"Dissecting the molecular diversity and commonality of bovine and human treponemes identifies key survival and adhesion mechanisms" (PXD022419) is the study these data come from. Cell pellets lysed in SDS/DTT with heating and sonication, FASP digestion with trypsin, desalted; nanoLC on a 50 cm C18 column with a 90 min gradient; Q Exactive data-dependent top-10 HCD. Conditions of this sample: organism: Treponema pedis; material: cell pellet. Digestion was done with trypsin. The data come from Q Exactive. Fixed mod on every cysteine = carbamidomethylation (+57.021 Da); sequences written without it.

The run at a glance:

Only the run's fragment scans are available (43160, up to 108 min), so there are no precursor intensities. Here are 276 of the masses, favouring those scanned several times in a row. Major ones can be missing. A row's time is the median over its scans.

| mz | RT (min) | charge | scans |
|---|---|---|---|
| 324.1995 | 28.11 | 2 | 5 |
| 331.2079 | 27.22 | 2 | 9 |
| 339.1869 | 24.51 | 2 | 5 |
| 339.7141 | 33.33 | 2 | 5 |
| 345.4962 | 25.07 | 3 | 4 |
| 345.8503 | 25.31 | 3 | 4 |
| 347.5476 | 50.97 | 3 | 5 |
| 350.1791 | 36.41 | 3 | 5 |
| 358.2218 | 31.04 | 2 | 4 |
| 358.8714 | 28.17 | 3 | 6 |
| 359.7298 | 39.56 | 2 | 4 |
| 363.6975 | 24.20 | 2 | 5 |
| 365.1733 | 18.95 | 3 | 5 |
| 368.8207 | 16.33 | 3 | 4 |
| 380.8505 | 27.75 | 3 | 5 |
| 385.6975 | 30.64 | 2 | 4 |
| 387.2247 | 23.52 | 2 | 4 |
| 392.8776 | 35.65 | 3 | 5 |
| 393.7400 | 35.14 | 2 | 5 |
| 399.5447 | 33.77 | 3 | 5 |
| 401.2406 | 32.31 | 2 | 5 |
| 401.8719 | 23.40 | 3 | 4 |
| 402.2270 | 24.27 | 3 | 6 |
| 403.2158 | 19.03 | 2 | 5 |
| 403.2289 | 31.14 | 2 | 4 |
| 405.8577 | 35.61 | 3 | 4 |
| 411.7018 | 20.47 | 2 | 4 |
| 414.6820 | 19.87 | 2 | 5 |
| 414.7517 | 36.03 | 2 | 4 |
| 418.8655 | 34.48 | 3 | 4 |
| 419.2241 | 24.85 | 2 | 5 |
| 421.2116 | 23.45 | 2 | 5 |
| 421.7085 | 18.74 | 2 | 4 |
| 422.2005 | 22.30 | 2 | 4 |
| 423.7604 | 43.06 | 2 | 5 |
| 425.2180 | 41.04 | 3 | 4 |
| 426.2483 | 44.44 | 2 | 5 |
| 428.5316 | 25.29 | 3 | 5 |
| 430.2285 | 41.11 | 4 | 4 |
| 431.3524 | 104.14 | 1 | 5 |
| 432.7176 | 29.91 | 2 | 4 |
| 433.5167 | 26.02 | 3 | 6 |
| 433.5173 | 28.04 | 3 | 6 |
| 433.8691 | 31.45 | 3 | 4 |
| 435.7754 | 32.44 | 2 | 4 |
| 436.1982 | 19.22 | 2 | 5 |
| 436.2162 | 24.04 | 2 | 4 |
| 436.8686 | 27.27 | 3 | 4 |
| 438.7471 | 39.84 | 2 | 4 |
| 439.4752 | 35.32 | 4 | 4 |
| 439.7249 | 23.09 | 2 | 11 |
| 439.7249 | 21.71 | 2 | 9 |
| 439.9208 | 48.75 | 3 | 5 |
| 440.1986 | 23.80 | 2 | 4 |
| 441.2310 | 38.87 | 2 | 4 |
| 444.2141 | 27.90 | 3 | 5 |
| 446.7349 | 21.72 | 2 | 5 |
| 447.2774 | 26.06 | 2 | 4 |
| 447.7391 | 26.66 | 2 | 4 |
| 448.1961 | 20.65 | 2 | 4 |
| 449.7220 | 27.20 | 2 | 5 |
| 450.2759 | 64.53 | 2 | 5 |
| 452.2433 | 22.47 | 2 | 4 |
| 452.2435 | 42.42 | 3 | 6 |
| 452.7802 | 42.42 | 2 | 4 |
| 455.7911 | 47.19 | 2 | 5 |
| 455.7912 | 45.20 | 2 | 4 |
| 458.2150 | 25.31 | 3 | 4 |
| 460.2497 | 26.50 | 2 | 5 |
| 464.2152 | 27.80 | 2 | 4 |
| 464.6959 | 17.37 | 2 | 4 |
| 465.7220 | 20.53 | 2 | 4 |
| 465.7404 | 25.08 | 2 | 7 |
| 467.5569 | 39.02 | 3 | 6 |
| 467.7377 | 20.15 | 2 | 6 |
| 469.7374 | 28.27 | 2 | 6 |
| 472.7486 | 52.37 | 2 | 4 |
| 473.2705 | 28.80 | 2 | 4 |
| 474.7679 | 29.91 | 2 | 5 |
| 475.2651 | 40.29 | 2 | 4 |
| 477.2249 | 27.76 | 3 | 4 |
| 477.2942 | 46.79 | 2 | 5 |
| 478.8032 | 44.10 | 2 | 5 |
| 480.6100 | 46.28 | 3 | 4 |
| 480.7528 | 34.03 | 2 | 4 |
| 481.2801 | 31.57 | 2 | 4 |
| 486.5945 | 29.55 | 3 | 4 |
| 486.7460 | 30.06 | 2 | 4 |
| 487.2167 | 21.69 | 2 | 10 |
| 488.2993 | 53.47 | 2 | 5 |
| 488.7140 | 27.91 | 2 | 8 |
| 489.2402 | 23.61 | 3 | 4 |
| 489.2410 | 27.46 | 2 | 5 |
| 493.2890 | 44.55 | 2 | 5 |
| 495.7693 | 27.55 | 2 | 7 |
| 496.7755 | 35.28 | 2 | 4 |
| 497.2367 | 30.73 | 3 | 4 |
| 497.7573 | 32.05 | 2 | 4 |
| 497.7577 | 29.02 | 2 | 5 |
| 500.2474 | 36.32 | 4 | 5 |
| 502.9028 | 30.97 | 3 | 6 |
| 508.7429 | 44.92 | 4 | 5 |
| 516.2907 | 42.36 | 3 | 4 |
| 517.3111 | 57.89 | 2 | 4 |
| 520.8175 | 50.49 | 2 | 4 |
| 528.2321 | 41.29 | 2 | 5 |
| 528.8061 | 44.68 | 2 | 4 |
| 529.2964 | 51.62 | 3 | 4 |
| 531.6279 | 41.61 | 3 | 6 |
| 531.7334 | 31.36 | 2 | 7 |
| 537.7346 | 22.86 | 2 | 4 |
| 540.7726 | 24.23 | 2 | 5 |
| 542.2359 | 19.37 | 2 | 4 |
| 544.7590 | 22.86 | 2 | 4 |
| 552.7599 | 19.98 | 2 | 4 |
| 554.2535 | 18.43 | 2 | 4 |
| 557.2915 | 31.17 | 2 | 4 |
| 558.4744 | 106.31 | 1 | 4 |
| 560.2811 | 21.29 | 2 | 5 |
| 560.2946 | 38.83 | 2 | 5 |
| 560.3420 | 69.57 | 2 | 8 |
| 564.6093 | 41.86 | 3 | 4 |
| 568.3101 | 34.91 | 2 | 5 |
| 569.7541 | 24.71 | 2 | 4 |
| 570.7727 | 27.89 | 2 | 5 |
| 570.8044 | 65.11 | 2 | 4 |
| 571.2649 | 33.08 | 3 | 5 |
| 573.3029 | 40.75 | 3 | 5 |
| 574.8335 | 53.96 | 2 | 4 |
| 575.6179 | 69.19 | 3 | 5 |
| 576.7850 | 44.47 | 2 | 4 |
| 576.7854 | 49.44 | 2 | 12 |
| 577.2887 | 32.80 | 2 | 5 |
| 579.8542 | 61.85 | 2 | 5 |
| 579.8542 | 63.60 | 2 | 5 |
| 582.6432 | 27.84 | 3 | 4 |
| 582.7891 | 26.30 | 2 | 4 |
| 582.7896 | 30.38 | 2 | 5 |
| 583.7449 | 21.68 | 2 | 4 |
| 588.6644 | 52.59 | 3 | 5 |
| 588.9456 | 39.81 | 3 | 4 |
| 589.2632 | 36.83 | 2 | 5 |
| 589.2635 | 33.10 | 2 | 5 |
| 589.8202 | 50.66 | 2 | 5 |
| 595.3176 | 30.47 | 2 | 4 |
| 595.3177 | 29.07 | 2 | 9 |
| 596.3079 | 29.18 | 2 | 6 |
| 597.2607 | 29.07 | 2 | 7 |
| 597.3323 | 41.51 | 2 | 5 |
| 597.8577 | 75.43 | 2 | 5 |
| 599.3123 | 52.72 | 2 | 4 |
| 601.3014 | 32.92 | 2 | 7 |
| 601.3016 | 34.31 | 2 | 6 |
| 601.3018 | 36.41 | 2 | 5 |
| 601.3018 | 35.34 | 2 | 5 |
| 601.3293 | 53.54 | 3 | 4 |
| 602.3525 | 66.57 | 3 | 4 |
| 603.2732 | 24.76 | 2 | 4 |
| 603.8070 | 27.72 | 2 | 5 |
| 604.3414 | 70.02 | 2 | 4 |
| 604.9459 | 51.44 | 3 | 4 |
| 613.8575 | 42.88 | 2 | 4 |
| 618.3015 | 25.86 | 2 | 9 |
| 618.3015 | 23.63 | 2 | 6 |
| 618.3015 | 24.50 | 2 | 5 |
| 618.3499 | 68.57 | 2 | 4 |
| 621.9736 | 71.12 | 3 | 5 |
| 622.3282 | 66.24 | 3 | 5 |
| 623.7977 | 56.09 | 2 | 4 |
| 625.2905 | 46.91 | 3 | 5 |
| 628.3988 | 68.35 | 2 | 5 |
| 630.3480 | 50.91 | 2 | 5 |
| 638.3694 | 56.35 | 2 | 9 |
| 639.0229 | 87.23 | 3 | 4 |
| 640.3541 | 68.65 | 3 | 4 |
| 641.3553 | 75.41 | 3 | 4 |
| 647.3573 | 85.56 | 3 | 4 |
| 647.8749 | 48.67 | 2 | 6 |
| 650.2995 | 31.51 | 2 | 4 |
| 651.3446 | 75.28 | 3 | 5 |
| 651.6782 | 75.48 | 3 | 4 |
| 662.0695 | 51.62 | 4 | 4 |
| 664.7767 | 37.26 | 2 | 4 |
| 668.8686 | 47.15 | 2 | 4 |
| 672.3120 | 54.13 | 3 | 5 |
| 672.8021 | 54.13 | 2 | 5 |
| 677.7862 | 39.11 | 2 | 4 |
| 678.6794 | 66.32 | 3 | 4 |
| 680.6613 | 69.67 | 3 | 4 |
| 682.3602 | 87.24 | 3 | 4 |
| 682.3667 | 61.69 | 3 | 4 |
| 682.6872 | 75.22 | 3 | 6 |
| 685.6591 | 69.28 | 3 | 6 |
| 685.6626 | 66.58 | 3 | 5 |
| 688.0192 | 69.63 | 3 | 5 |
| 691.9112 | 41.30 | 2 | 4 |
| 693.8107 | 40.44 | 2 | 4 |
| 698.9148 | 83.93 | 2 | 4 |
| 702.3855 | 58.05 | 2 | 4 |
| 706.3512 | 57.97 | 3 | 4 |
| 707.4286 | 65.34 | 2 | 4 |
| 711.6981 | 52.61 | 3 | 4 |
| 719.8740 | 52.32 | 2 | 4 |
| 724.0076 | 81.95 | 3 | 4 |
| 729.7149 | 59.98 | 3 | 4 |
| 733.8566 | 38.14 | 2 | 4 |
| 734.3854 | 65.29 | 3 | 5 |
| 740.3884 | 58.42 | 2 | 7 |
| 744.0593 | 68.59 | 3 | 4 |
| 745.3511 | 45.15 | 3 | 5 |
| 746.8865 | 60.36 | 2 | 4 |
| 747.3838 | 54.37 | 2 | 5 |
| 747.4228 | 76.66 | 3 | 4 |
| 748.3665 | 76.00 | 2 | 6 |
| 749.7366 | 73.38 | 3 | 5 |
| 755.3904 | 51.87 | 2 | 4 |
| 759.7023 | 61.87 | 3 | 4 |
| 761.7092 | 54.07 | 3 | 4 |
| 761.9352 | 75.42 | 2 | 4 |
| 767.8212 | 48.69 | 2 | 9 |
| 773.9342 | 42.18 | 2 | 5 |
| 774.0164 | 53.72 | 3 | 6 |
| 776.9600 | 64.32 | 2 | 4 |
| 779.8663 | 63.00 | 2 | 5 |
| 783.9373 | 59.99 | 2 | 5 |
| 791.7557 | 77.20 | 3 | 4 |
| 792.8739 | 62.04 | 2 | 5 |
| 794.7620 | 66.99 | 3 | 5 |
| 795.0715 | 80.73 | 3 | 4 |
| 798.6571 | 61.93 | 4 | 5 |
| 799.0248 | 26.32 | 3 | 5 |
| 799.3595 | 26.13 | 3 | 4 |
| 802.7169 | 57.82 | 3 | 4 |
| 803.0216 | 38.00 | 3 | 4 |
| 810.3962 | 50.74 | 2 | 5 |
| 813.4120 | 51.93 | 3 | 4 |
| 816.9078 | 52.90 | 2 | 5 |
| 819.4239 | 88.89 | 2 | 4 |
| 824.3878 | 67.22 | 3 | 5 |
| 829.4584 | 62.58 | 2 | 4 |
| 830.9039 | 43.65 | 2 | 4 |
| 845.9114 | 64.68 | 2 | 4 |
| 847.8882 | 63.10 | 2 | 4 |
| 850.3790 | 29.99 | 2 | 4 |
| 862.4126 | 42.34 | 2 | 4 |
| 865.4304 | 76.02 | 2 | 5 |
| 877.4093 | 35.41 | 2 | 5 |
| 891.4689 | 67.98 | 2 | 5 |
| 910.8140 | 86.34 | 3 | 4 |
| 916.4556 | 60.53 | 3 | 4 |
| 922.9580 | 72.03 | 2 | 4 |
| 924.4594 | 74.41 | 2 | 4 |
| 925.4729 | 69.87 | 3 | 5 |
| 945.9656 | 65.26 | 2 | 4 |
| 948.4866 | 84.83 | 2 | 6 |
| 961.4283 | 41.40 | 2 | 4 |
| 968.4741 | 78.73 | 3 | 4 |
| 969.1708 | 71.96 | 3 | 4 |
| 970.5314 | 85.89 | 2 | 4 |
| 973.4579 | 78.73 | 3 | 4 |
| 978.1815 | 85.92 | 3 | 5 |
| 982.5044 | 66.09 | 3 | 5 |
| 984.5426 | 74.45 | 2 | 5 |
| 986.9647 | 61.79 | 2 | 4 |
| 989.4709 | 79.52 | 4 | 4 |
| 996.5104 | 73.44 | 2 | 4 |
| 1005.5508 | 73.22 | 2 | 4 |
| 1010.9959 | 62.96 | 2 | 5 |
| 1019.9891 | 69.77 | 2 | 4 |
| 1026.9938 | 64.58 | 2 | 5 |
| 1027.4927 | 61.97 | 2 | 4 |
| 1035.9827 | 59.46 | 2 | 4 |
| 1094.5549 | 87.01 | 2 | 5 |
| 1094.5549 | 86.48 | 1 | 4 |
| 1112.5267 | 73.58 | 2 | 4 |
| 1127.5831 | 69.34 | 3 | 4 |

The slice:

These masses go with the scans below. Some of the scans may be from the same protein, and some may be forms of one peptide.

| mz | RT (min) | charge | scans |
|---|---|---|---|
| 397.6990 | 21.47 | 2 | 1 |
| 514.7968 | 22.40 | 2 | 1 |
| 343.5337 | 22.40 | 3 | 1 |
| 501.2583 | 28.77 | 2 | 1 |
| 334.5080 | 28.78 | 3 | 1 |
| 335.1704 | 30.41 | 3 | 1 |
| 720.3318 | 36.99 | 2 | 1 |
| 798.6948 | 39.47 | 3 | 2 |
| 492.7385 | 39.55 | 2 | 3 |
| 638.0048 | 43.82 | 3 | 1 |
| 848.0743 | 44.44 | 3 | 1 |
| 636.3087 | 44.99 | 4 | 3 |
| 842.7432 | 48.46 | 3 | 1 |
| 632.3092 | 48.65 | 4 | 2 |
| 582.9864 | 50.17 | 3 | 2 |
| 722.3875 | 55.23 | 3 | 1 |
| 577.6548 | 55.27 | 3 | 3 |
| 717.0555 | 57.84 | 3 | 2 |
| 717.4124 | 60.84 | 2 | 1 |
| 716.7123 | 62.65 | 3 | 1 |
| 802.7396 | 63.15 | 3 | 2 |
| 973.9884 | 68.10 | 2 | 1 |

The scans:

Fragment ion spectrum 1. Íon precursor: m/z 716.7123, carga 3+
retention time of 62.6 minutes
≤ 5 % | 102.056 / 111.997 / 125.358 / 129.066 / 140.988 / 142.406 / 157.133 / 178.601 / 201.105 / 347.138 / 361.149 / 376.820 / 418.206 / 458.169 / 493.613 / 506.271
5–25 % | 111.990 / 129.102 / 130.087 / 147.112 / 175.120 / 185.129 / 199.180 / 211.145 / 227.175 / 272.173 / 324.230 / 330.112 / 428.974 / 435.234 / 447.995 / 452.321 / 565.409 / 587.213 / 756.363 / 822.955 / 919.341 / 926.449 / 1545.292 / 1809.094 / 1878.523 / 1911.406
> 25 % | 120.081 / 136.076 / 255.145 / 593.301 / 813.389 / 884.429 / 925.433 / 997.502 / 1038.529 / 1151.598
Matches:
- [Gln->pyro-Glu]-QAM[Oxidation]QEKPLILLAGYSAYPR | very strong, 99%
Source protein: Serine hydroxymethyltransferase (glyA, S6A353, Treponema pedis)
Labelled peaks:
175.12: y1
272.17: y2
435.23: y3
506.27: y4
593.30: y5
756.36: y6
813.39: y7
884.43: y8
997.50: y9
330.11: b3
458.17: b4
587.21: b5
925.43: b8
1038.53: b9
1151.60: b10
255.15: y2-NH3
418.21: y3-NH3
129.07: internal AG
157.13: internal LA-CO
185.13: internal LA
199.18: internal LI-CO
211.15: internal PL
227.18: internal LI
324.23: internal PLI
347.14: internal AM[Oxidation]Q
452.32: internal KPLI
102.06: imm. E
136.08: imm. Y

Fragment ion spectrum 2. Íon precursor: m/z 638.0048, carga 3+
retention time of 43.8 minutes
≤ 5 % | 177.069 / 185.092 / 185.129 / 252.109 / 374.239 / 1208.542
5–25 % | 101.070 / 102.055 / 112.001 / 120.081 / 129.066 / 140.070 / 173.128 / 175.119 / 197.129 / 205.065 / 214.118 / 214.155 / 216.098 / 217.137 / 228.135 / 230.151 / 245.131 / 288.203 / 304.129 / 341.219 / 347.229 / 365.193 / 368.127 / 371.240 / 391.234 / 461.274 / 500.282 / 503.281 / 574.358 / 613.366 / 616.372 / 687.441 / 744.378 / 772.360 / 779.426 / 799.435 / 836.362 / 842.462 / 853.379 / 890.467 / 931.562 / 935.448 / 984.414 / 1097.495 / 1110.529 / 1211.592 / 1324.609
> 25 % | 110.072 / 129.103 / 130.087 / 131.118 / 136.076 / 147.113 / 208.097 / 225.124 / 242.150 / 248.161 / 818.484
Matches:
- LQTNGTDNHLMLINVTK | very strong, 99%
Source protein: Serine hydroxymethyltransferase (glyA, S6A353, Treponema pedis)
Labelled peaks:
147.11: y1
248.16: y2
347.23: y3
461.27: y4
574.36: y5
687.44: y6
818.48: y7
931.56: y8
242.15: b2
129.10: y1-H2O
130.09: y1-NH3
230.15: y2-H2O
225.12: b2-NH3
1208.54: b11-NH3
214.16: a2
214.12: internal NV
216.10: internal TN
217.14: internal LM-CO
228.14: internal IN
245.13: internal LM
252.11: internal NH
341.22: internal LIN
365.19: internal NHL
101.07: imm. Q
110.07: imm. H
Probable second peptide in the scan: M[Oxidation]GYQYIENLK (2+), giving b2 205.07, b3 368.13, y3 374.24, y4 503.28, y5 616.37, y6 779.43

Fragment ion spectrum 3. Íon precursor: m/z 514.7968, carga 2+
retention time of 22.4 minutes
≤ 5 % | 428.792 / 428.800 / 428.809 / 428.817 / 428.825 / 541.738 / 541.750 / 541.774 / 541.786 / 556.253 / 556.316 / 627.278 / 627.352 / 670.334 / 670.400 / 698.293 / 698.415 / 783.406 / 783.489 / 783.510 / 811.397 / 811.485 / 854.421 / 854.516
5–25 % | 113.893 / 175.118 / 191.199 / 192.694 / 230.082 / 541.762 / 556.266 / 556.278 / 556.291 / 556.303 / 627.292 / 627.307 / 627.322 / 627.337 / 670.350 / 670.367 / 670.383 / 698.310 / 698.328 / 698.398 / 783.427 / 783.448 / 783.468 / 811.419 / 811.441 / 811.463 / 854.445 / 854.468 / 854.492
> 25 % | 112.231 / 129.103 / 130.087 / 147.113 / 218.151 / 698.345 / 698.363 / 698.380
Matches:
- VRDNAAALAK | strong, 95%
Source protein: Serine hydroxymethyltransferase (glyA, S6A353, Treponema pedis)
Labelled peaks:
147.11: y1
218.15: y2
556.28: b5
627.32: b6
698.36: b7
811.44: b8
129.10: y1-H2O
130.09: y1-NH3
670.37: a7
783.45: a8

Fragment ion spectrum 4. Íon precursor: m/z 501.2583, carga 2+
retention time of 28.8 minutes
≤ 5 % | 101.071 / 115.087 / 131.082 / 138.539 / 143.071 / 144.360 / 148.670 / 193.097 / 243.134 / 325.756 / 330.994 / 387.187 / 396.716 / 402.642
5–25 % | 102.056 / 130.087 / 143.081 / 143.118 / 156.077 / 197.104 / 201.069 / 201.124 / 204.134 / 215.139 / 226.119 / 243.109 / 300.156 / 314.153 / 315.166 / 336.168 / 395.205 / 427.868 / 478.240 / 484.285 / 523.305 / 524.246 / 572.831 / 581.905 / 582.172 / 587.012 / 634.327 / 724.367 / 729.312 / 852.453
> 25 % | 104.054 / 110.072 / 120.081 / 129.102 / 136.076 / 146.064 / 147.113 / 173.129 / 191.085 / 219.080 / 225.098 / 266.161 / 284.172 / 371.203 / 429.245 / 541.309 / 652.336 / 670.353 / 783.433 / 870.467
Matches:
- MSLEGLSHK | very strong, 99%
Source protein: Serine hydroxymethyltransferase (glyA, S6A353, Treponema pedis)
Labelled peaks:
147.11: y1
284.17: y2
371.20: y3
484.29: y4
541.31: y5
670.35: y6
783.43: y7
870.47: y8
219.08: b2
129.10: y1-H2O
130.09: y1-NH3
266.16: y2-H2O
523.31: y5-H2O
652.34: y6-H2O
852.45: y8-H2O
201.07: b2-H2O
314.15: b3-H2O
191.09: a2
173.13: internal SL-CO
197.10: internal SH-CO
201.12: internal SL
215.14: internal LE-CO
225.10: internal SH
243.13: internal LE
300.16: internal LEG
387.19: internal SLEG
395.21: internal GLSH
102.06: imm. E
104.05: imm. M
110.07: imm. H

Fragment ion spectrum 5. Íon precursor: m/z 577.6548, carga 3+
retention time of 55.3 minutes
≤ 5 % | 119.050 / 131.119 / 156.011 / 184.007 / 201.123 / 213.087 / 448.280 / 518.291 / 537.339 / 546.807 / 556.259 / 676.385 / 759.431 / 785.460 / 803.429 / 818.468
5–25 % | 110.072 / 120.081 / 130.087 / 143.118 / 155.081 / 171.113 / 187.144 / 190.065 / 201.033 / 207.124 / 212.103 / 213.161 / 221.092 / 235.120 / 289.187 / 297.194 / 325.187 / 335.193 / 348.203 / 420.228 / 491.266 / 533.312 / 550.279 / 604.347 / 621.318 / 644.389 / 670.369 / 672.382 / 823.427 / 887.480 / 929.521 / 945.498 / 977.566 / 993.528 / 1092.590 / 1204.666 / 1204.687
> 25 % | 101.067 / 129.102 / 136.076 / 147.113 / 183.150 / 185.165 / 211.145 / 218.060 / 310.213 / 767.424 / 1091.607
Matches:
- GCPLVIGGPLPHIMAAK | very strong, 99%
Source protein: Serine hydroxymethyltransferase (glyA, S6A353, Treponema pedis)
Labelled peaks:
147.11: y1
289.19: y3
420.23: y4
533.31: y5
670.37: y6
767.42: y7
977.57: y9
1091.61: y11
1204.69: y12
218.06: b2
129.10: y1-H2O
130.09: y1-NH3
201.12: y2-NH3
101.07: y2-NH3^2
190.07: a2
212.10: internal GGP
310.21: internal PLV
325.19: internal IGGP
348.20: internal LPH
537.34: internal PLVIGG
550.28: internal PHIMA
621.32: internal PHIMAA
110.07: imm. H

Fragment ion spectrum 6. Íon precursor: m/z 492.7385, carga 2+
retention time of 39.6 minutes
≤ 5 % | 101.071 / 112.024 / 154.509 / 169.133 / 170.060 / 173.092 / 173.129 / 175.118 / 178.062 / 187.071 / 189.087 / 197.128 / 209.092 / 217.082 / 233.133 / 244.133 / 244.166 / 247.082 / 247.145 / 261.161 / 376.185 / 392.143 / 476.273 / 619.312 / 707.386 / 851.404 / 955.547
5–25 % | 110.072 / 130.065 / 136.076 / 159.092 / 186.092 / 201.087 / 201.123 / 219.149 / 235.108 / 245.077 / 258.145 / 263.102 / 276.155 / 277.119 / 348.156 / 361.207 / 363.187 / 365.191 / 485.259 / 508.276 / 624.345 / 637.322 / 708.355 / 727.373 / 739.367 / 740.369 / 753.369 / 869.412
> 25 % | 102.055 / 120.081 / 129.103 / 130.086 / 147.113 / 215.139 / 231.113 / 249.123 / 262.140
Matches:
- EFAEFVDK | very strong, 99%
Source protein: Serine hydroxymethyltransferase (glyA, S6A353, Treponema pedis)
Labelled peaks:
147.11: y1
262.14: y2
361.21: y3
508.28: y4
637.32: y5
708.36: y6
277.12: b2
348.16: b3
129.10: y1-H2O
130.09: y1-NH3
244.13: y2-H2O
619.31: y5-H2O
102.06: a1
249.12: a2
173.09: internal AE-CO
201.09: internal AE
219.15: internal FV-CO
247.15: internal FV
376.19: internal EFV
120.08: imm. F

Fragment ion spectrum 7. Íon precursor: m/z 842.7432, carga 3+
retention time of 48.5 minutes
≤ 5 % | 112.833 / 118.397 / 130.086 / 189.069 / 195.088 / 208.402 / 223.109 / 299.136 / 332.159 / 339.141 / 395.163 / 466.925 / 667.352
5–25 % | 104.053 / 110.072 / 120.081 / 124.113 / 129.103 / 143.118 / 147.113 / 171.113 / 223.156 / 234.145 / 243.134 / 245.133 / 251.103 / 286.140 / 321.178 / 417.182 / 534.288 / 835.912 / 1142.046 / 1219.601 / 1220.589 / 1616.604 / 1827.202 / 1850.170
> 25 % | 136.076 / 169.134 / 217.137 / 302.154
Matches:
- LMGLDYYSGGHLTHGYVQNVSSK | strong, 90%
Source protein: Serine hydroxymethyltransferase (glyA, S6A353, Treponema pedis)
Labelled peaks:
147.11: y1
234.15: y2
321.18: y3
534.29: y5
1219.60: y11
835.91: y16^2
245.13: b2
302.15: b3
129.10: y1-H2O
130.09: y1-NH3
217.14: a2
143.12: internal GL-CO
171.11: internal GL
189.07: internal MG
195.09: internal GH
223.11: internal YS-CO
251.10: internal YS
286.14: internal GLD
339.14: internal SGGH
417.18: internal MGLD
104.05: imm. M
110.07: imm. H
136.08: imm. Y

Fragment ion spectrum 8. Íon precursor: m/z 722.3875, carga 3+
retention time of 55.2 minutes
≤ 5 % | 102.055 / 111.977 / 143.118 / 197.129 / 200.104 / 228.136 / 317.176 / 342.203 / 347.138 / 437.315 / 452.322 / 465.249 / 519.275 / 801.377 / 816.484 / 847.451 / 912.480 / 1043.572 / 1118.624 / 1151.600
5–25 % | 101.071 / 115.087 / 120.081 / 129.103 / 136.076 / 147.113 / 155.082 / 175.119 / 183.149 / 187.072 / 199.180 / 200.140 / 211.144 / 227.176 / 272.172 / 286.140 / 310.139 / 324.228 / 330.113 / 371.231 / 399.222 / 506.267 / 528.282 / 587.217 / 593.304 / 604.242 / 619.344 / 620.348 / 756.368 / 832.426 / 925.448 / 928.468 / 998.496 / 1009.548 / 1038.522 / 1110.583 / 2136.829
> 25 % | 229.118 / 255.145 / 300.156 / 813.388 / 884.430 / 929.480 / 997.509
Relative to scan 1, this peptide measures about 17.03 Da heavier. The peaks in common include that scan's y1, y2, y4, y5, y6, y7, y8 and y9. Shifted by that mass: that scan's b3 to 347.14, b5 to 604.24.
Matches:
- QAM[Oxidation]QEKPLILLAGYSAYPR | very strong, 99%
Source protein: Serine hydroxymethyltransferase (glyA, S6A353, Treponema pedis)
Labelled peaks:
175.12: y1
272.17: y2
506.27: y4
593.30: y5
756.37: y6
813.39: y7
884.43: y8
997.51: y9
1110.58: y10
200.10: b2
347.14: b3
604.24: b5
528.28: b9^2
255.15: y2-NH3
330.11: b3-NH3
587.22: b5-NH3
925.45: b8-NH3
1038.52: b9-NH3
519.28: b9-H2O^2
1151.60: b10-NH3
101.07: a1
183.15: internal PL-CO
199.18: internal LI-CO
211.14: internal PL
227.18: internal LI
324.23: internal PLI
437.32: internal PLIL
452.32: internal KPLI
102.06: imm. E
136.08: imm. Y

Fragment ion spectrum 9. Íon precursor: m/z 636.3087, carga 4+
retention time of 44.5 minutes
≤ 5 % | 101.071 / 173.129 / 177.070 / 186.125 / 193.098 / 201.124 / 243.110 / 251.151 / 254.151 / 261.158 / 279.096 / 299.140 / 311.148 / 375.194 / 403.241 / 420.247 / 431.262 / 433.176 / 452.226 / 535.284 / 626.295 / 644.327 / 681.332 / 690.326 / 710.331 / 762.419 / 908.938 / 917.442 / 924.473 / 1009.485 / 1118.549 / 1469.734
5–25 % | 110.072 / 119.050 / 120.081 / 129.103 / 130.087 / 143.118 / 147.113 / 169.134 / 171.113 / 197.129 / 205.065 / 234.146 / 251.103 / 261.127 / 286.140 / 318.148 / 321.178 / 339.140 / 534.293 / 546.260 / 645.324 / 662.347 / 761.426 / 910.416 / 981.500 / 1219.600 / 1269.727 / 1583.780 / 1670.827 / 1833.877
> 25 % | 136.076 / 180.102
Compared with scan 7, this peptide measures about 16.00 Da heavier. The peaks in common include scan 7's y1, y2, y3, y5 and y11. Moved by the same mass: that scan's b2 to 261.13, b3 to 318.15.
Matches:
- LM[Oxidation]GLDYYSGGHLTHGYVQNVSSK | very strong, 99%
Source protein: Serine hydroxymethyltransferase (glyA, S6A353, Treponema pedis)
Labelled peaks:
147.11: y1
234.15: y2
321.18: y3
420.25: y4
534.29: y5
662.35: y6
761.43: y7
924.47: y8
981.50: y9
1118.55: y10
1219.60: y11
1469.73: y13
1583.78: y15
1670.83: y16
1833.88: y17
917.44: y17^2
261.13: b2
318.15: b3
546.26: b5
129.10: y1-H2O
130.09: y1-NH3
644.33: y6-H2O
645.32: y6-NH3
908.94: y17-NH3^2
197.13: b2-CH4SO
254.15: b3-CH4SO
143.12: internal GL-CO
171.11: internal GL
177.07: internal M[Oxidation]G-CO
205.07: internal M[Oxidation]G
243.11: internal QN
251.10: internal YS
251.15: internal HL
279.10: internal DY
286.14: internal GLD
339.14: internal SGGH
433.18: internal M[Oxidation]GLD
101.07: imm. Q
110.07: imm. H
136.08: imm. Y

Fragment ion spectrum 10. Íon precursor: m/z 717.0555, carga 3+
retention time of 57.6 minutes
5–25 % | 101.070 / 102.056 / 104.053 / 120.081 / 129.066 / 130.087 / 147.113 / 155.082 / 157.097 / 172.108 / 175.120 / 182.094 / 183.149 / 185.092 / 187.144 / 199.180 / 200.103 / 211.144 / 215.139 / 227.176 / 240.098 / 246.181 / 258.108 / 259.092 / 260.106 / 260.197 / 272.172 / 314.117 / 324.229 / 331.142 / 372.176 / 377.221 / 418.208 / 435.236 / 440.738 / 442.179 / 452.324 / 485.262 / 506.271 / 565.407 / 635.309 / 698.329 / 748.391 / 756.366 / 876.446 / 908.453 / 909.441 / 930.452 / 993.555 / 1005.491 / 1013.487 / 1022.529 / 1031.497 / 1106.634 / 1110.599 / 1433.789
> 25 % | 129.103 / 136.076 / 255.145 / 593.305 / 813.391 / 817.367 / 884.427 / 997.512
Against scan 8, the neutral mass is about 16.00 Da lighter. Shared peaks include scan 8's y1, y2, y4, y5, y6, y8, y9 and y10. Moved by the same mass: that scan's b3 to 331.14.
Matches:
- QAMQEKPLILLAGYSAYPR | very strong, 99%
Source protein: Serine hydroxymethyltransferase (glyA, S6A353, Treponema pedis)
Labelled peaks:
175.12: y1
272.17: y2
435.24: y3
506.27: y4
593.31: y5
756.37: y6
884.43: y8
997.51: y9
1110.60: y10
200.10: b2
331.14: b3
813.39: b7
255.15: y2-NH3
418.21: y3-NH3
182.09: b2-H2O
314.12: b3-NH3
442.18: b4-NH3
698.33: b6-H2O
909.44: b8-NH3
1022.53: b9-NH3
101.07: a1
172.11: a2
129.07: internal AG
183.15: internal PL-CO
199.18: internal LI-CO
211.14: internal PL
227.18: internal LI
240.10: internal QE-H2O
258.11: internal QE
260.11: internal MQ
324.23: internal PLI
452.32: internal KPLI
102.06: imm. E
104.05: imm. M
136.08: imm. Y
Probable second peptide in the scan: KDSVTGNDLTIEQIEEMVK (3+), giving y1 147.11, y2 246.18, y3 377.22, y5 635.31, y6 748.39, b8 817.37, y7 876.45, b9 930.45, y8 1005.49, b10 1031.50

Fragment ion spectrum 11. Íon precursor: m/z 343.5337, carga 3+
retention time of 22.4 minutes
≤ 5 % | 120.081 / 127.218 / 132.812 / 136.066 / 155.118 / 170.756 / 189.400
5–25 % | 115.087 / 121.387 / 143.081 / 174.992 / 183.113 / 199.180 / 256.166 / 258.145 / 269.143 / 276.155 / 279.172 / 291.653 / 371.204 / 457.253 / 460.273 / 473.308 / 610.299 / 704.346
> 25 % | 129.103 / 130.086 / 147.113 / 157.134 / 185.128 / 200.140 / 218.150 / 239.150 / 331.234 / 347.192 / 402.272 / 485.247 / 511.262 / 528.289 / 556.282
Same neutral mass as scan 3, in a different charge state and at about the same time. The peaks in common include scan 3's b5, y1 and y2.
Matches:
- VRDNAAALAK | very strong, 99%
Source protein: Serine hydroxymethyltransferase (glyA, S6A353, Treponema pedis)
Labelled peaks:
147.11: y1
218.15: y2
331.23: y3
402.27: y4
473.31: y5
371.20: b3
485.25: b4
556.28: b5
129.10: y1-H2O
130.09: y1-NH3
200.14: y2-H2O
239.15: b2-NH3
120.08: b2-NH3^2
610.30: b6-NH3
457.25: a4
528.29: a5
115.09: internal AA-CO
143.08: internal AA
157.13: internal AL-CO
185.13: internal AL
256.17: internal AAL

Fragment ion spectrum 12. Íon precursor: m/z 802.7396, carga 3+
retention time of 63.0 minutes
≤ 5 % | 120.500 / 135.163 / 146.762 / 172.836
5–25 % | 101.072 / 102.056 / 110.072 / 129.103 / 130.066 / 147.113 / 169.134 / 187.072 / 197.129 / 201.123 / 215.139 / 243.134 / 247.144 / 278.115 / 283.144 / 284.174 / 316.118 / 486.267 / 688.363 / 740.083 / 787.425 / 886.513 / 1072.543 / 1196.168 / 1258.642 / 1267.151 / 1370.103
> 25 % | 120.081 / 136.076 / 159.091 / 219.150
Matches:
- VFEGEYNPVLWADVVTTTTHK | strong, 90%
Source protein: Serine hydroxymethyltransferase (glyA, S6A353, Treponema pedis)
Labelled peaks:
147.11: y1
284.17: y2
486.27: y4
688.36: y6
787.43: y7
1258.64: y11
247.14: b2
129.10: y1-H2O
219.15: a2
169.13: internal PV-CO
187.07: internal EG
197.13: internal PV
201.12: internal VT
278.12: internal YN
102.06: imm. E
110.07: imm. H
120.08: imm. F
136.08: imm. Y
159.09: imm. W

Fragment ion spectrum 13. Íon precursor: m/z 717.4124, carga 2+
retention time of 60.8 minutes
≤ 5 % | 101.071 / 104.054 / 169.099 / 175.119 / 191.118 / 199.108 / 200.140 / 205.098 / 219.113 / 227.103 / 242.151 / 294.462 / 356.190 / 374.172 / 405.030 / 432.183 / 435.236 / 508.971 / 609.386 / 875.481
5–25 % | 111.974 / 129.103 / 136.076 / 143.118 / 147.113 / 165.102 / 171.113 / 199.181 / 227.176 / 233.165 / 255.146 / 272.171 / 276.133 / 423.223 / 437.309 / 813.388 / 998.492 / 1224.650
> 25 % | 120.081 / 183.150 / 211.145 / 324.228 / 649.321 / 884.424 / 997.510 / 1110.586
Compared with scan 10, the neutral mass is about 715.33 Da lighter. Shared peaks include that scan's y1, y2, y3, y8, y9 and y10.
Matches:
- PLILLAGYSAYPR | very strong, 99%
Source protein: Serine hydroxymethyltransferase (glyA, S6A353, Treponema pedis)
Labelled peaks:
175.12: y1
272.17: y2
435.24: y3
813.39: y7
884.42: y8
997.51: y9
1110.59: y10
211.15: b2
324.23: b3
437.31: b4
255.15: y2-NH3
183.15: a2
199.18: internal LI-CO
227.18: internal LI
242.15: internal LAG
136.08: imm. Y

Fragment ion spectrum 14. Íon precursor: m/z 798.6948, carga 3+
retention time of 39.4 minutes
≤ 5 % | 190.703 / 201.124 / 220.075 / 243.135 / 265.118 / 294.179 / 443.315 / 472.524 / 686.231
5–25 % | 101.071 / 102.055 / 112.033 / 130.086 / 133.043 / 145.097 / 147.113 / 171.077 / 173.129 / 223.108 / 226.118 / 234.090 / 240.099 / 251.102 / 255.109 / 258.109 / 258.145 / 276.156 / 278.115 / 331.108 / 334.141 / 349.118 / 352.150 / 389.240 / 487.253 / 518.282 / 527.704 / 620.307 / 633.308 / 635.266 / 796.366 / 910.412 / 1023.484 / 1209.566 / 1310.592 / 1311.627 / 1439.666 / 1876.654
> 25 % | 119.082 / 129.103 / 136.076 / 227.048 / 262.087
Matches:
- TCSYTVDKETGELNYDEIEK | very strong, 99%
Source protein: Serine hydroxymethyltransferase (glyA, S6A353, Treponema pedis)
Labelled peaks:
147.11: y1
276.16: y2
389.24: y3
518.28: y4
633.31: y5
796.37: y6
910.41: y7
1209.57: y10
1439.67: y12
262.09: b2
349.12: b3
129.10: y1-H2O
130.09: y1-NH3
258.15: y2-H2O
331.11: b3-H2O
234.09: a2
334.14: internal SYT-H2O
352.15: internal SYT
102.06: imm. E
133.04: imm. C(cam)
136.08: imm. Y

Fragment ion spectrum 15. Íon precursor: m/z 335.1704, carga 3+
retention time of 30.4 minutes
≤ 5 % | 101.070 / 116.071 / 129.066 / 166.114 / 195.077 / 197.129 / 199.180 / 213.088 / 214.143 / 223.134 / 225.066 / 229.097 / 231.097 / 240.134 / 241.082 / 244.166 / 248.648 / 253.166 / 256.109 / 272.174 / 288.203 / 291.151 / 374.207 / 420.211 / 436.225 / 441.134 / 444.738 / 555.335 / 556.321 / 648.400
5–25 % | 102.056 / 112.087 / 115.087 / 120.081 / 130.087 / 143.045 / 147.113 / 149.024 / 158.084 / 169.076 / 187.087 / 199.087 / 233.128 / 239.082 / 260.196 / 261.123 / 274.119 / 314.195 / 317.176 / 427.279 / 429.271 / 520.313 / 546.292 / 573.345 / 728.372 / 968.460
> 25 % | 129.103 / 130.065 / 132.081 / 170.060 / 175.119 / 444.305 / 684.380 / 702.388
Matches:
- DWEELRR | very strong, 99%
Source protein: Serine hydroxymethyltransferase (glyA, S6A353, Treponema pedis)
Labelled peaks:
175.12: y1
166.11: y2^2
444.31: y3
573.35: y4
702.39: y5
444.74: y6^2
314.20: y2-NH3
427.28: y3-NH3
214.14: y3-NH3^2
555.34: y4-H2O
556.32: y4-NH3
684.38: y5-H2O
436.23: y6-NH3^2
274.12: a2
102.06: imm. E
112.09: imm. R-NH3

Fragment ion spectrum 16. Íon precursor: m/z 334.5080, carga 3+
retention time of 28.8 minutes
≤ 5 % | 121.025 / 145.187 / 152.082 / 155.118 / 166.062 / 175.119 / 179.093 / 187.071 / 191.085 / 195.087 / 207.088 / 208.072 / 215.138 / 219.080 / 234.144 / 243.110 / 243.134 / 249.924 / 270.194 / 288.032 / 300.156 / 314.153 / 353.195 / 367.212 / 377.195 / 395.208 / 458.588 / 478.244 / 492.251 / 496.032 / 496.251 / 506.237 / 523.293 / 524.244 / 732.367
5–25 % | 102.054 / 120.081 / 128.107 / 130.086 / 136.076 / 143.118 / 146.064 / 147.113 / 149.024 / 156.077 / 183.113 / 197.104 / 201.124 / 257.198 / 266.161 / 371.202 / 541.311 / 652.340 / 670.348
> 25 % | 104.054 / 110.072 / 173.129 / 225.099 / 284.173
Same neutral mass as scan 4, at another charge and at about the same time. Recurring here: scan 4's b2, y1, y2, y3, y5 and y6.
Matches:
- MSLEGLSHK | very strong, 99%
Source protein: Serine hydroxymethyltransferase (glyA, S6A353, Treponema pedis)
Labelled peaks:
147.11: y1
284.17: y2
371.20: y3
541.31: y5
670.35: y6
219.08: b2
130.09: y1-NH3
266.16: y2-H2O
353.20: y3-H2O
523.29: y5-H2O
652.34: y6-H2O
314.15: b3-H2O
191.09: a2
300.16: internal LEG
102.05: imm. E
104.05: imm. M
110.07: imm. H

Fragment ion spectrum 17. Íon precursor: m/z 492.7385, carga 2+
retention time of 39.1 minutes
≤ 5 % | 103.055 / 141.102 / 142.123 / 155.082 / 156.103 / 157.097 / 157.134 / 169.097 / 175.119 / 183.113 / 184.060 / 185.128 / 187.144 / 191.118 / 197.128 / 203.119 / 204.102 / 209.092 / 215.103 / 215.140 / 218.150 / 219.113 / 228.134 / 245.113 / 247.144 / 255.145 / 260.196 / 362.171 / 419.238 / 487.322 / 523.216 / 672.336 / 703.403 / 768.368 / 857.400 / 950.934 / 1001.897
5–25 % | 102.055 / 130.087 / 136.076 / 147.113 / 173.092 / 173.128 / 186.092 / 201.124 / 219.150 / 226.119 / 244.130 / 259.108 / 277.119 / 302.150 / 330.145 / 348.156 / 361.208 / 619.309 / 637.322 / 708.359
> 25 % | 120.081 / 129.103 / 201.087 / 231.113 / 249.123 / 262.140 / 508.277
The same precursor as scan 6 and at about the same time. The peaks in common include scan 6's b2, b3, y1, y2, y3, y4, y5 and y6.
Matches:
- EFAEFVDK | very strong, 99%
Source protein: Serine hydroxymethyltransferase (glyA, S6A353, Treponema pedis)
Labelled peaks:
147.11: y1
262.14: y2
361.21: y3
508.28: y4
637.32: y5
708.36: y6
277.12: b2
348.16: b3
129.10: y1-H2O
130.09: y1-NH3
244.13: y2-H2O
245.11: y2-NH3
619.31: y5-H2O
259.11: b2-H2O
330.15: b3-H2O
102.06: a1
249.12: a2
173.09: internal AE-CO
191.12: internal FA-CO
201.09: internal AE
215.10: internal VD
219.11: internal FA
219.15: internal FV-CO
247.14: internal FV
362.17: internal FVD
120.08: imm. F

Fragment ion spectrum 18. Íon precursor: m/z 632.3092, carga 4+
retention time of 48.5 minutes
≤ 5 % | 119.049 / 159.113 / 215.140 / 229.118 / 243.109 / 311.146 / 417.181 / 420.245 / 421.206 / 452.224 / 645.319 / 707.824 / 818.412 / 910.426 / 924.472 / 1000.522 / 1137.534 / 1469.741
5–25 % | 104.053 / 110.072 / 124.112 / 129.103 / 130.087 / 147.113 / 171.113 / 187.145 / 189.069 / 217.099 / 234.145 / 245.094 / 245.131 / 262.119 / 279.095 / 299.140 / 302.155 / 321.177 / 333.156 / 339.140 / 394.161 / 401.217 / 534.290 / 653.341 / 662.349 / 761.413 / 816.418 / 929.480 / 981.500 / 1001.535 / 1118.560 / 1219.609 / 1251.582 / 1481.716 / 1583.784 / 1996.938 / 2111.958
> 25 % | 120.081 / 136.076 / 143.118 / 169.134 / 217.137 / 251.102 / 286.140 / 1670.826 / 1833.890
The same neutral mass as scan 7, at another charge and at about the same time. Recurring here: that scan's b2, b3, y1, y2, y3, y5 and y11.
Matches:
- LMGLDYYSGGHLTHGYVQNVSSK | very strong, 99%
Source protein: Serine hydroxymethyltransferase (glyA, S6A353, Treponema pedis)
Labelled peaks:
147.11: y1
234.15: y2
321.18: y3
420.25: y4
534.29: y5
662.35: y6
761.41: y7
924.47: y8
981.50: y9
1118.56: y10
1219.61: y11
1469.74: y13
1583.78: y15
1670.83: y16
1833.89: y17
1996.94: y18
2111.96: y19
245.13: b2
302.16: b3
129.10: y1-H2O
130.09: y1-NH3
645.32: y6-NH3
217.14: a2
143.12: internal GL-CO
171.11: internal GL
187.15: internal LT-CO
189.07: internal MG
215.14: internal LT
229.12: internal LD
243.11: internal QN
251.10: internal YS
286.14: internal GLD
339.14: internal SGGH
417.18: internal MGLD
104.05: imm. M
110.07: imm. H
136.08: imm. Y

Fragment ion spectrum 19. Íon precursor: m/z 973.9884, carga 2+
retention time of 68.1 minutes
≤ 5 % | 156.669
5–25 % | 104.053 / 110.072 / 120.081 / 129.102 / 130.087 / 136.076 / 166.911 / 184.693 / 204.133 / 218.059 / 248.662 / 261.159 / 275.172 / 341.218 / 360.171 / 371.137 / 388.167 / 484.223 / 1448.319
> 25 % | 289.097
Matches:
- CGAVLMVDMAHFAGLVAGK | strong, 90%
Source protein: Serine hydroxymethyltransferase (glyA, S6A353, Treponema pedis)
Labelled peaks:
204.13: y2
275.17: y3
218.06: b2
289.10: b3
388.17: b4
129.10: y1-H2O
130.09: y1-NH3
360.17: a4
341.22: internal GAVL
104.05: imm. M
110.07: imm. H
120.08: imm. F

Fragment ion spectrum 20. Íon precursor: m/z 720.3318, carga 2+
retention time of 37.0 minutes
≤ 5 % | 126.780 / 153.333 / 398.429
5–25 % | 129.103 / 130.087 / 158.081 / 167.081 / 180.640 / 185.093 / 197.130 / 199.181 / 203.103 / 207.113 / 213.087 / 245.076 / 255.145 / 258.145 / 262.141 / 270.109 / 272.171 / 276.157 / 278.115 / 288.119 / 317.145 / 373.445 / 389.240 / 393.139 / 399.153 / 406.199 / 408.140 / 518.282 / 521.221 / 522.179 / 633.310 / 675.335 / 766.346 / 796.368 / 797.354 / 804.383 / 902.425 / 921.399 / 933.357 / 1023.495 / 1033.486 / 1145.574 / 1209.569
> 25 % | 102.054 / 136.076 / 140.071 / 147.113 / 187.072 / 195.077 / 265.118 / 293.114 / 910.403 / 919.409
Compared with scan 14, the neutral mass is about 954.41 Da lighter. The peaks in common include that scan's y1, y2, y3, y4, y5, y6, y7 and y10.
Matches:
- ETGELNYDEIEK | very strong, 99%
Source protein: Serine hydroxymethyltransferase (glyA, S6A353, Treponema pedis)
Labelled peaks:
147.11: y1
276.16: y2
389.24: y3
518.28: y4
633.31: y5
796.37: y6
910.40: y7
1023.50: y8
1209.57: y10
288.12: b3
129.10: y1-H2O
130.09: y1-NH3
258.15: y2-H2O
213.09: b2-H2O
270.11: b3-H2O
399.15: b4-H2O
102.05: a1
203.10: a2
393.14: internal NYD
408.14: internal YDE
521.22: internal YDEI
522.18: internal NYDE
136.08: imm. Y

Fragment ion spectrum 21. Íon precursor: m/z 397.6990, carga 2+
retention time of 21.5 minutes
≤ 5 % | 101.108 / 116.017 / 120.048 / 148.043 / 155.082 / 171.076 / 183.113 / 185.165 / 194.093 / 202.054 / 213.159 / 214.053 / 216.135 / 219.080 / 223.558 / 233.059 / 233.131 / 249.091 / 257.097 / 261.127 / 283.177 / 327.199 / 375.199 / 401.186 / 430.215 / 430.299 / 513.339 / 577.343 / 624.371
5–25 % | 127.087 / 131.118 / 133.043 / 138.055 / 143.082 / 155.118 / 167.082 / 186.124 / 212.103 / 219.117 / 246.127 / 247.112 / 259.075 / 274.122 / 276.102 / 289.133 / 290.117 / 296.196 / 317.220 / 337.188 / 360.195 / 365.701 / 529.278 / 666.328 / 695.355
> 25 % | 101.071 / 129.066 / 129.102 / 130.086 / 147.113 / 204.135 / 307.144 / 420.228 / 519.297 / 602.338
Matches:
- GAM[Oxidation]VLCK | very strong, 99%
Source protein: Serine hydroxymethyltransferase (glyA, S6A353, Treponema pedis)
Labelled peaks:
147.11: y1
307.14: y2
420.23: y3
519.30: y4
666.33: y5
129.07: b2
276.10: b3
129.10: y1-H2O
130.09: y1-NH3
289.13: y2-H2O
290.12: y2-NH3
602.34: y5-CH4SO
212.10: b3-CH4SO
101.07: a2
365.70: prec-CH4SO^2
185.17: internal VL-CO
213.16: internal VL
219.08: internal AM[Oxidation]
219.12: internal M[Oxidation]V-CO
246.13: internal LC-CO
247.11: internal M[Oxidation]V
274.12: internal LC
360.20: internal M[Oxidation]VL
101.11: imm. K
133.04: imm. C(cam)

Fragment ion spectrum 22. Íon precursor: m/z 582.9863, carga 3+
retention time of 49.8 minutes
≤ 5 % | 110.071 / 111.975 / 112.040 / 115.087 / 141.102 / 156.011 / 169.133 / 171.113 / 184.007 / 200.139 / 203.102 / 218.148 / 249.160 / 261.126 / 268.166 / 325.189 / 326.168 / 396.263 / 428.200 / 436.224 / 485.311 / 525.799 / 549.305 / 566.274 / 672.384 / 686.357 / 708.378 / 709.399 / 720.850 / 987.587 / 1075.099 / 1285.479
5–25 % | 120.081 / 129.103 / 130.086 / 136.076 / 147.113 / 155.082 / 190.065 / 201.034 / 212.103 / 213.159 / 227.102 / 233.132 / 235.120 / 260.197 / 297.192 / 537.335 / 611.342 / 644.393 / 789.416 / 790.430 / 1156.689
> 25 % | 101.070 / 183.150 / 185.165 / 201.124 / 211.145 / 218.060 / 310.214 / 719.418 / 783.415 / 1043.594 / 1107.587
Compared with scan 5, the neutral mass is about 15.99 Da heavier. Recurring here: scan 5's b2 and y1. Shifted by that mass: scan 5's y4 to 436.22, y5 to 549.31, y6 to 686.36, y7 to 783.42, y11 to 1107.59.
Matches:
- GCPLVIGGPLPHIM[Oxidation]AAK | very strong, 99%
Source protein: Serine hydroxymethyltransferase (glyA, S6A353, Treponema pedis)
Labelled peaks:
147.11: y1
218.15: y2
436.22: y4
549.31: y5
686.36: y6
783.42: y7
525.80: y10^2
1107.59: y11
218.06: b2
428.20: b4
129.10: y1-H2O
130.09: y1-NH3
200.14: y2-H2O
201.12: y2-NH3
485.31: y5-CH4SO
719.42: y7-CH4SO
1043.59: y11-CH4SO
1156.69: y12-CH4SO
190.07: a2
212.10: internal GGP
268.17: internal GPL
310.21: internal PLV
325.19: internal IGGP
537.34: internal PLVIGG
566.27: internal PHIM[Oxidation]A
110.07: imm. H

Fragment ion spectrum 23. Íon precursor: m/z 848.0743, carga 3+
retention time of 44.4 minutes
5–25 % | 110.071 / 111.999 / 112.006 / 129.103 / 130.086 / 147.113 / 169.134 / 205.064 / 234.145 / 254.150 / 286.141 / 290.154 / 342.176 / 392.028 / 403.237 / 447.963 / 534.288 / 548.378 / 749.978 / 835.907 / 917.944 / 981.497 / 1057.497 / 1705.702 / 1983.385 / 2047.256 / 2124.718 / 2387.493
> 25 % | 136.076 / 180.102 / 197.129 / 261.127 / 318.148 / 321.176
The same neutral mass as scan 9, at another charge and at about the same time. Recurring here: scan 9's b2, b3, y1, y2, y3, y5 and y9.
Matches:
- LM[Oxidation]GLDYYSGGHLTHGYVQNVSSK | strong, 90%
Source protein: Serine hydroxymethyltransferase (glyA, S6A353, Treponema pedis)
Labelled peaks:
147.11: y1
234.15: y2
321.18: y3
534.29: y5
981.50: y9
261.13: b2
318.15: b3
129.10: y1-H2O
130.09: y1-NH3
197.13: b2-CH4SO
254.15: b3-CH4SO
290.15: a3
205.06: internal M[Oxidation]G
286.14: internal GLD
342.18: internal VQN
110.07: imm. H
136.08: imm. Y

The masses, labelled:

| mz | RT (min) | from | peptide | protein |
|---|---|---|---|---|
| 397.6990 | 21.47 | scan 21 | GAM[Oxidation]VLCK | glyA |
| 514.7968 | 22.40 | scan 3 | VRDNAAALAK | glyA |
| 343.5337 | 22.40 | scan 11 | VRDNAAALAK | glyA |
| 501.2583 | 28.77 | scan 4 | MSLEGLSHK | glyA |
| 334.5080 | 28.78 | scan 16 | MSLEGLSHK | glyA |
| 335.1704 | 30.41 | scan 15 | DWEELRR | glyA |
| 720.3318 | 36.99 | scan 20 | ETGELNYDEIEK | glyA |
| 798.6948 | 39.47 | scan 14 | TCSYTVDKETGELNYDEIEK | glyA |
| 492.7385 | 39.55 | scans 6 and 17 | EFAEFVDK | glyA |
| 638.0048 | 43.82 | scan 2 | LQTNGTDNHLMLINVTK | glyA |
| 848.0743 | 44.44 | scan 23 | LM[Oxidation]GLDYYSGGHLTHGYVQNVSSK | glyA |
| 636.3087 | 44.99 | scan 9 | LM[Oxidation]GLDYYSGGHLTHGYVQNVSSK | glyA |
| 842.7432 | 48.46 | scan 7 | LMGLDYYSGGHLTHGYVQNVSSK | glyA |
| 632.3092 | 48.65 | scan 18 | LMGLDYYSGGHLTHGYVQNVSSK | glyA |
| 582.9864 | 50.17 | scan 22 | GCPLVIGGPLPHIM[Oxidation]AAK | glyA |
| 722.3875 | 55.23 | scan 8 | QAM[Oxidation]QEKPLILLAGYSAYPR | glyA |
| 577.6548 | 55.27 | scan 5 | GCPLVIGGPLPHIMAAK | glyA |
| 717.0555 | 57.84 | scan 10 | QAMQEKPLILLAGYSAYPR | glyA |
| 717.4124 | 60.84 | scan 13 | PLILLAGYSAYPR | glyA |
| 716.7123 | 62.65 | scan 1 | [Gln->pyro-Glu]-QAM[Oxidation]QEKPLILLAGYSAYPR | glyA |
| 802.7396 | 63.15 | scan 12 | VFEGEYNPVLWADVVTTTTHK | glyA |
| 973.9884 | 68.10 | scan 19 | CGAVLMVDMAHFAGLVAGK | glyA |

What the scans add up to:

- Scans 1, 2, 3, 4, 5, 6, 7, 8, 9, 10, 11, 12, 13, 14, 15, 16, 17, 18, 19, 20, 21, 22 and 23: 14 peptides of Serine hydroxymethyltransferase (glyA, S6A353, Treponema pedis). These scans cover residues 155-170, 177-199, 203-241, 255-294, 301-307, 309-333, 352-361 and 370-386 of its 506 residues.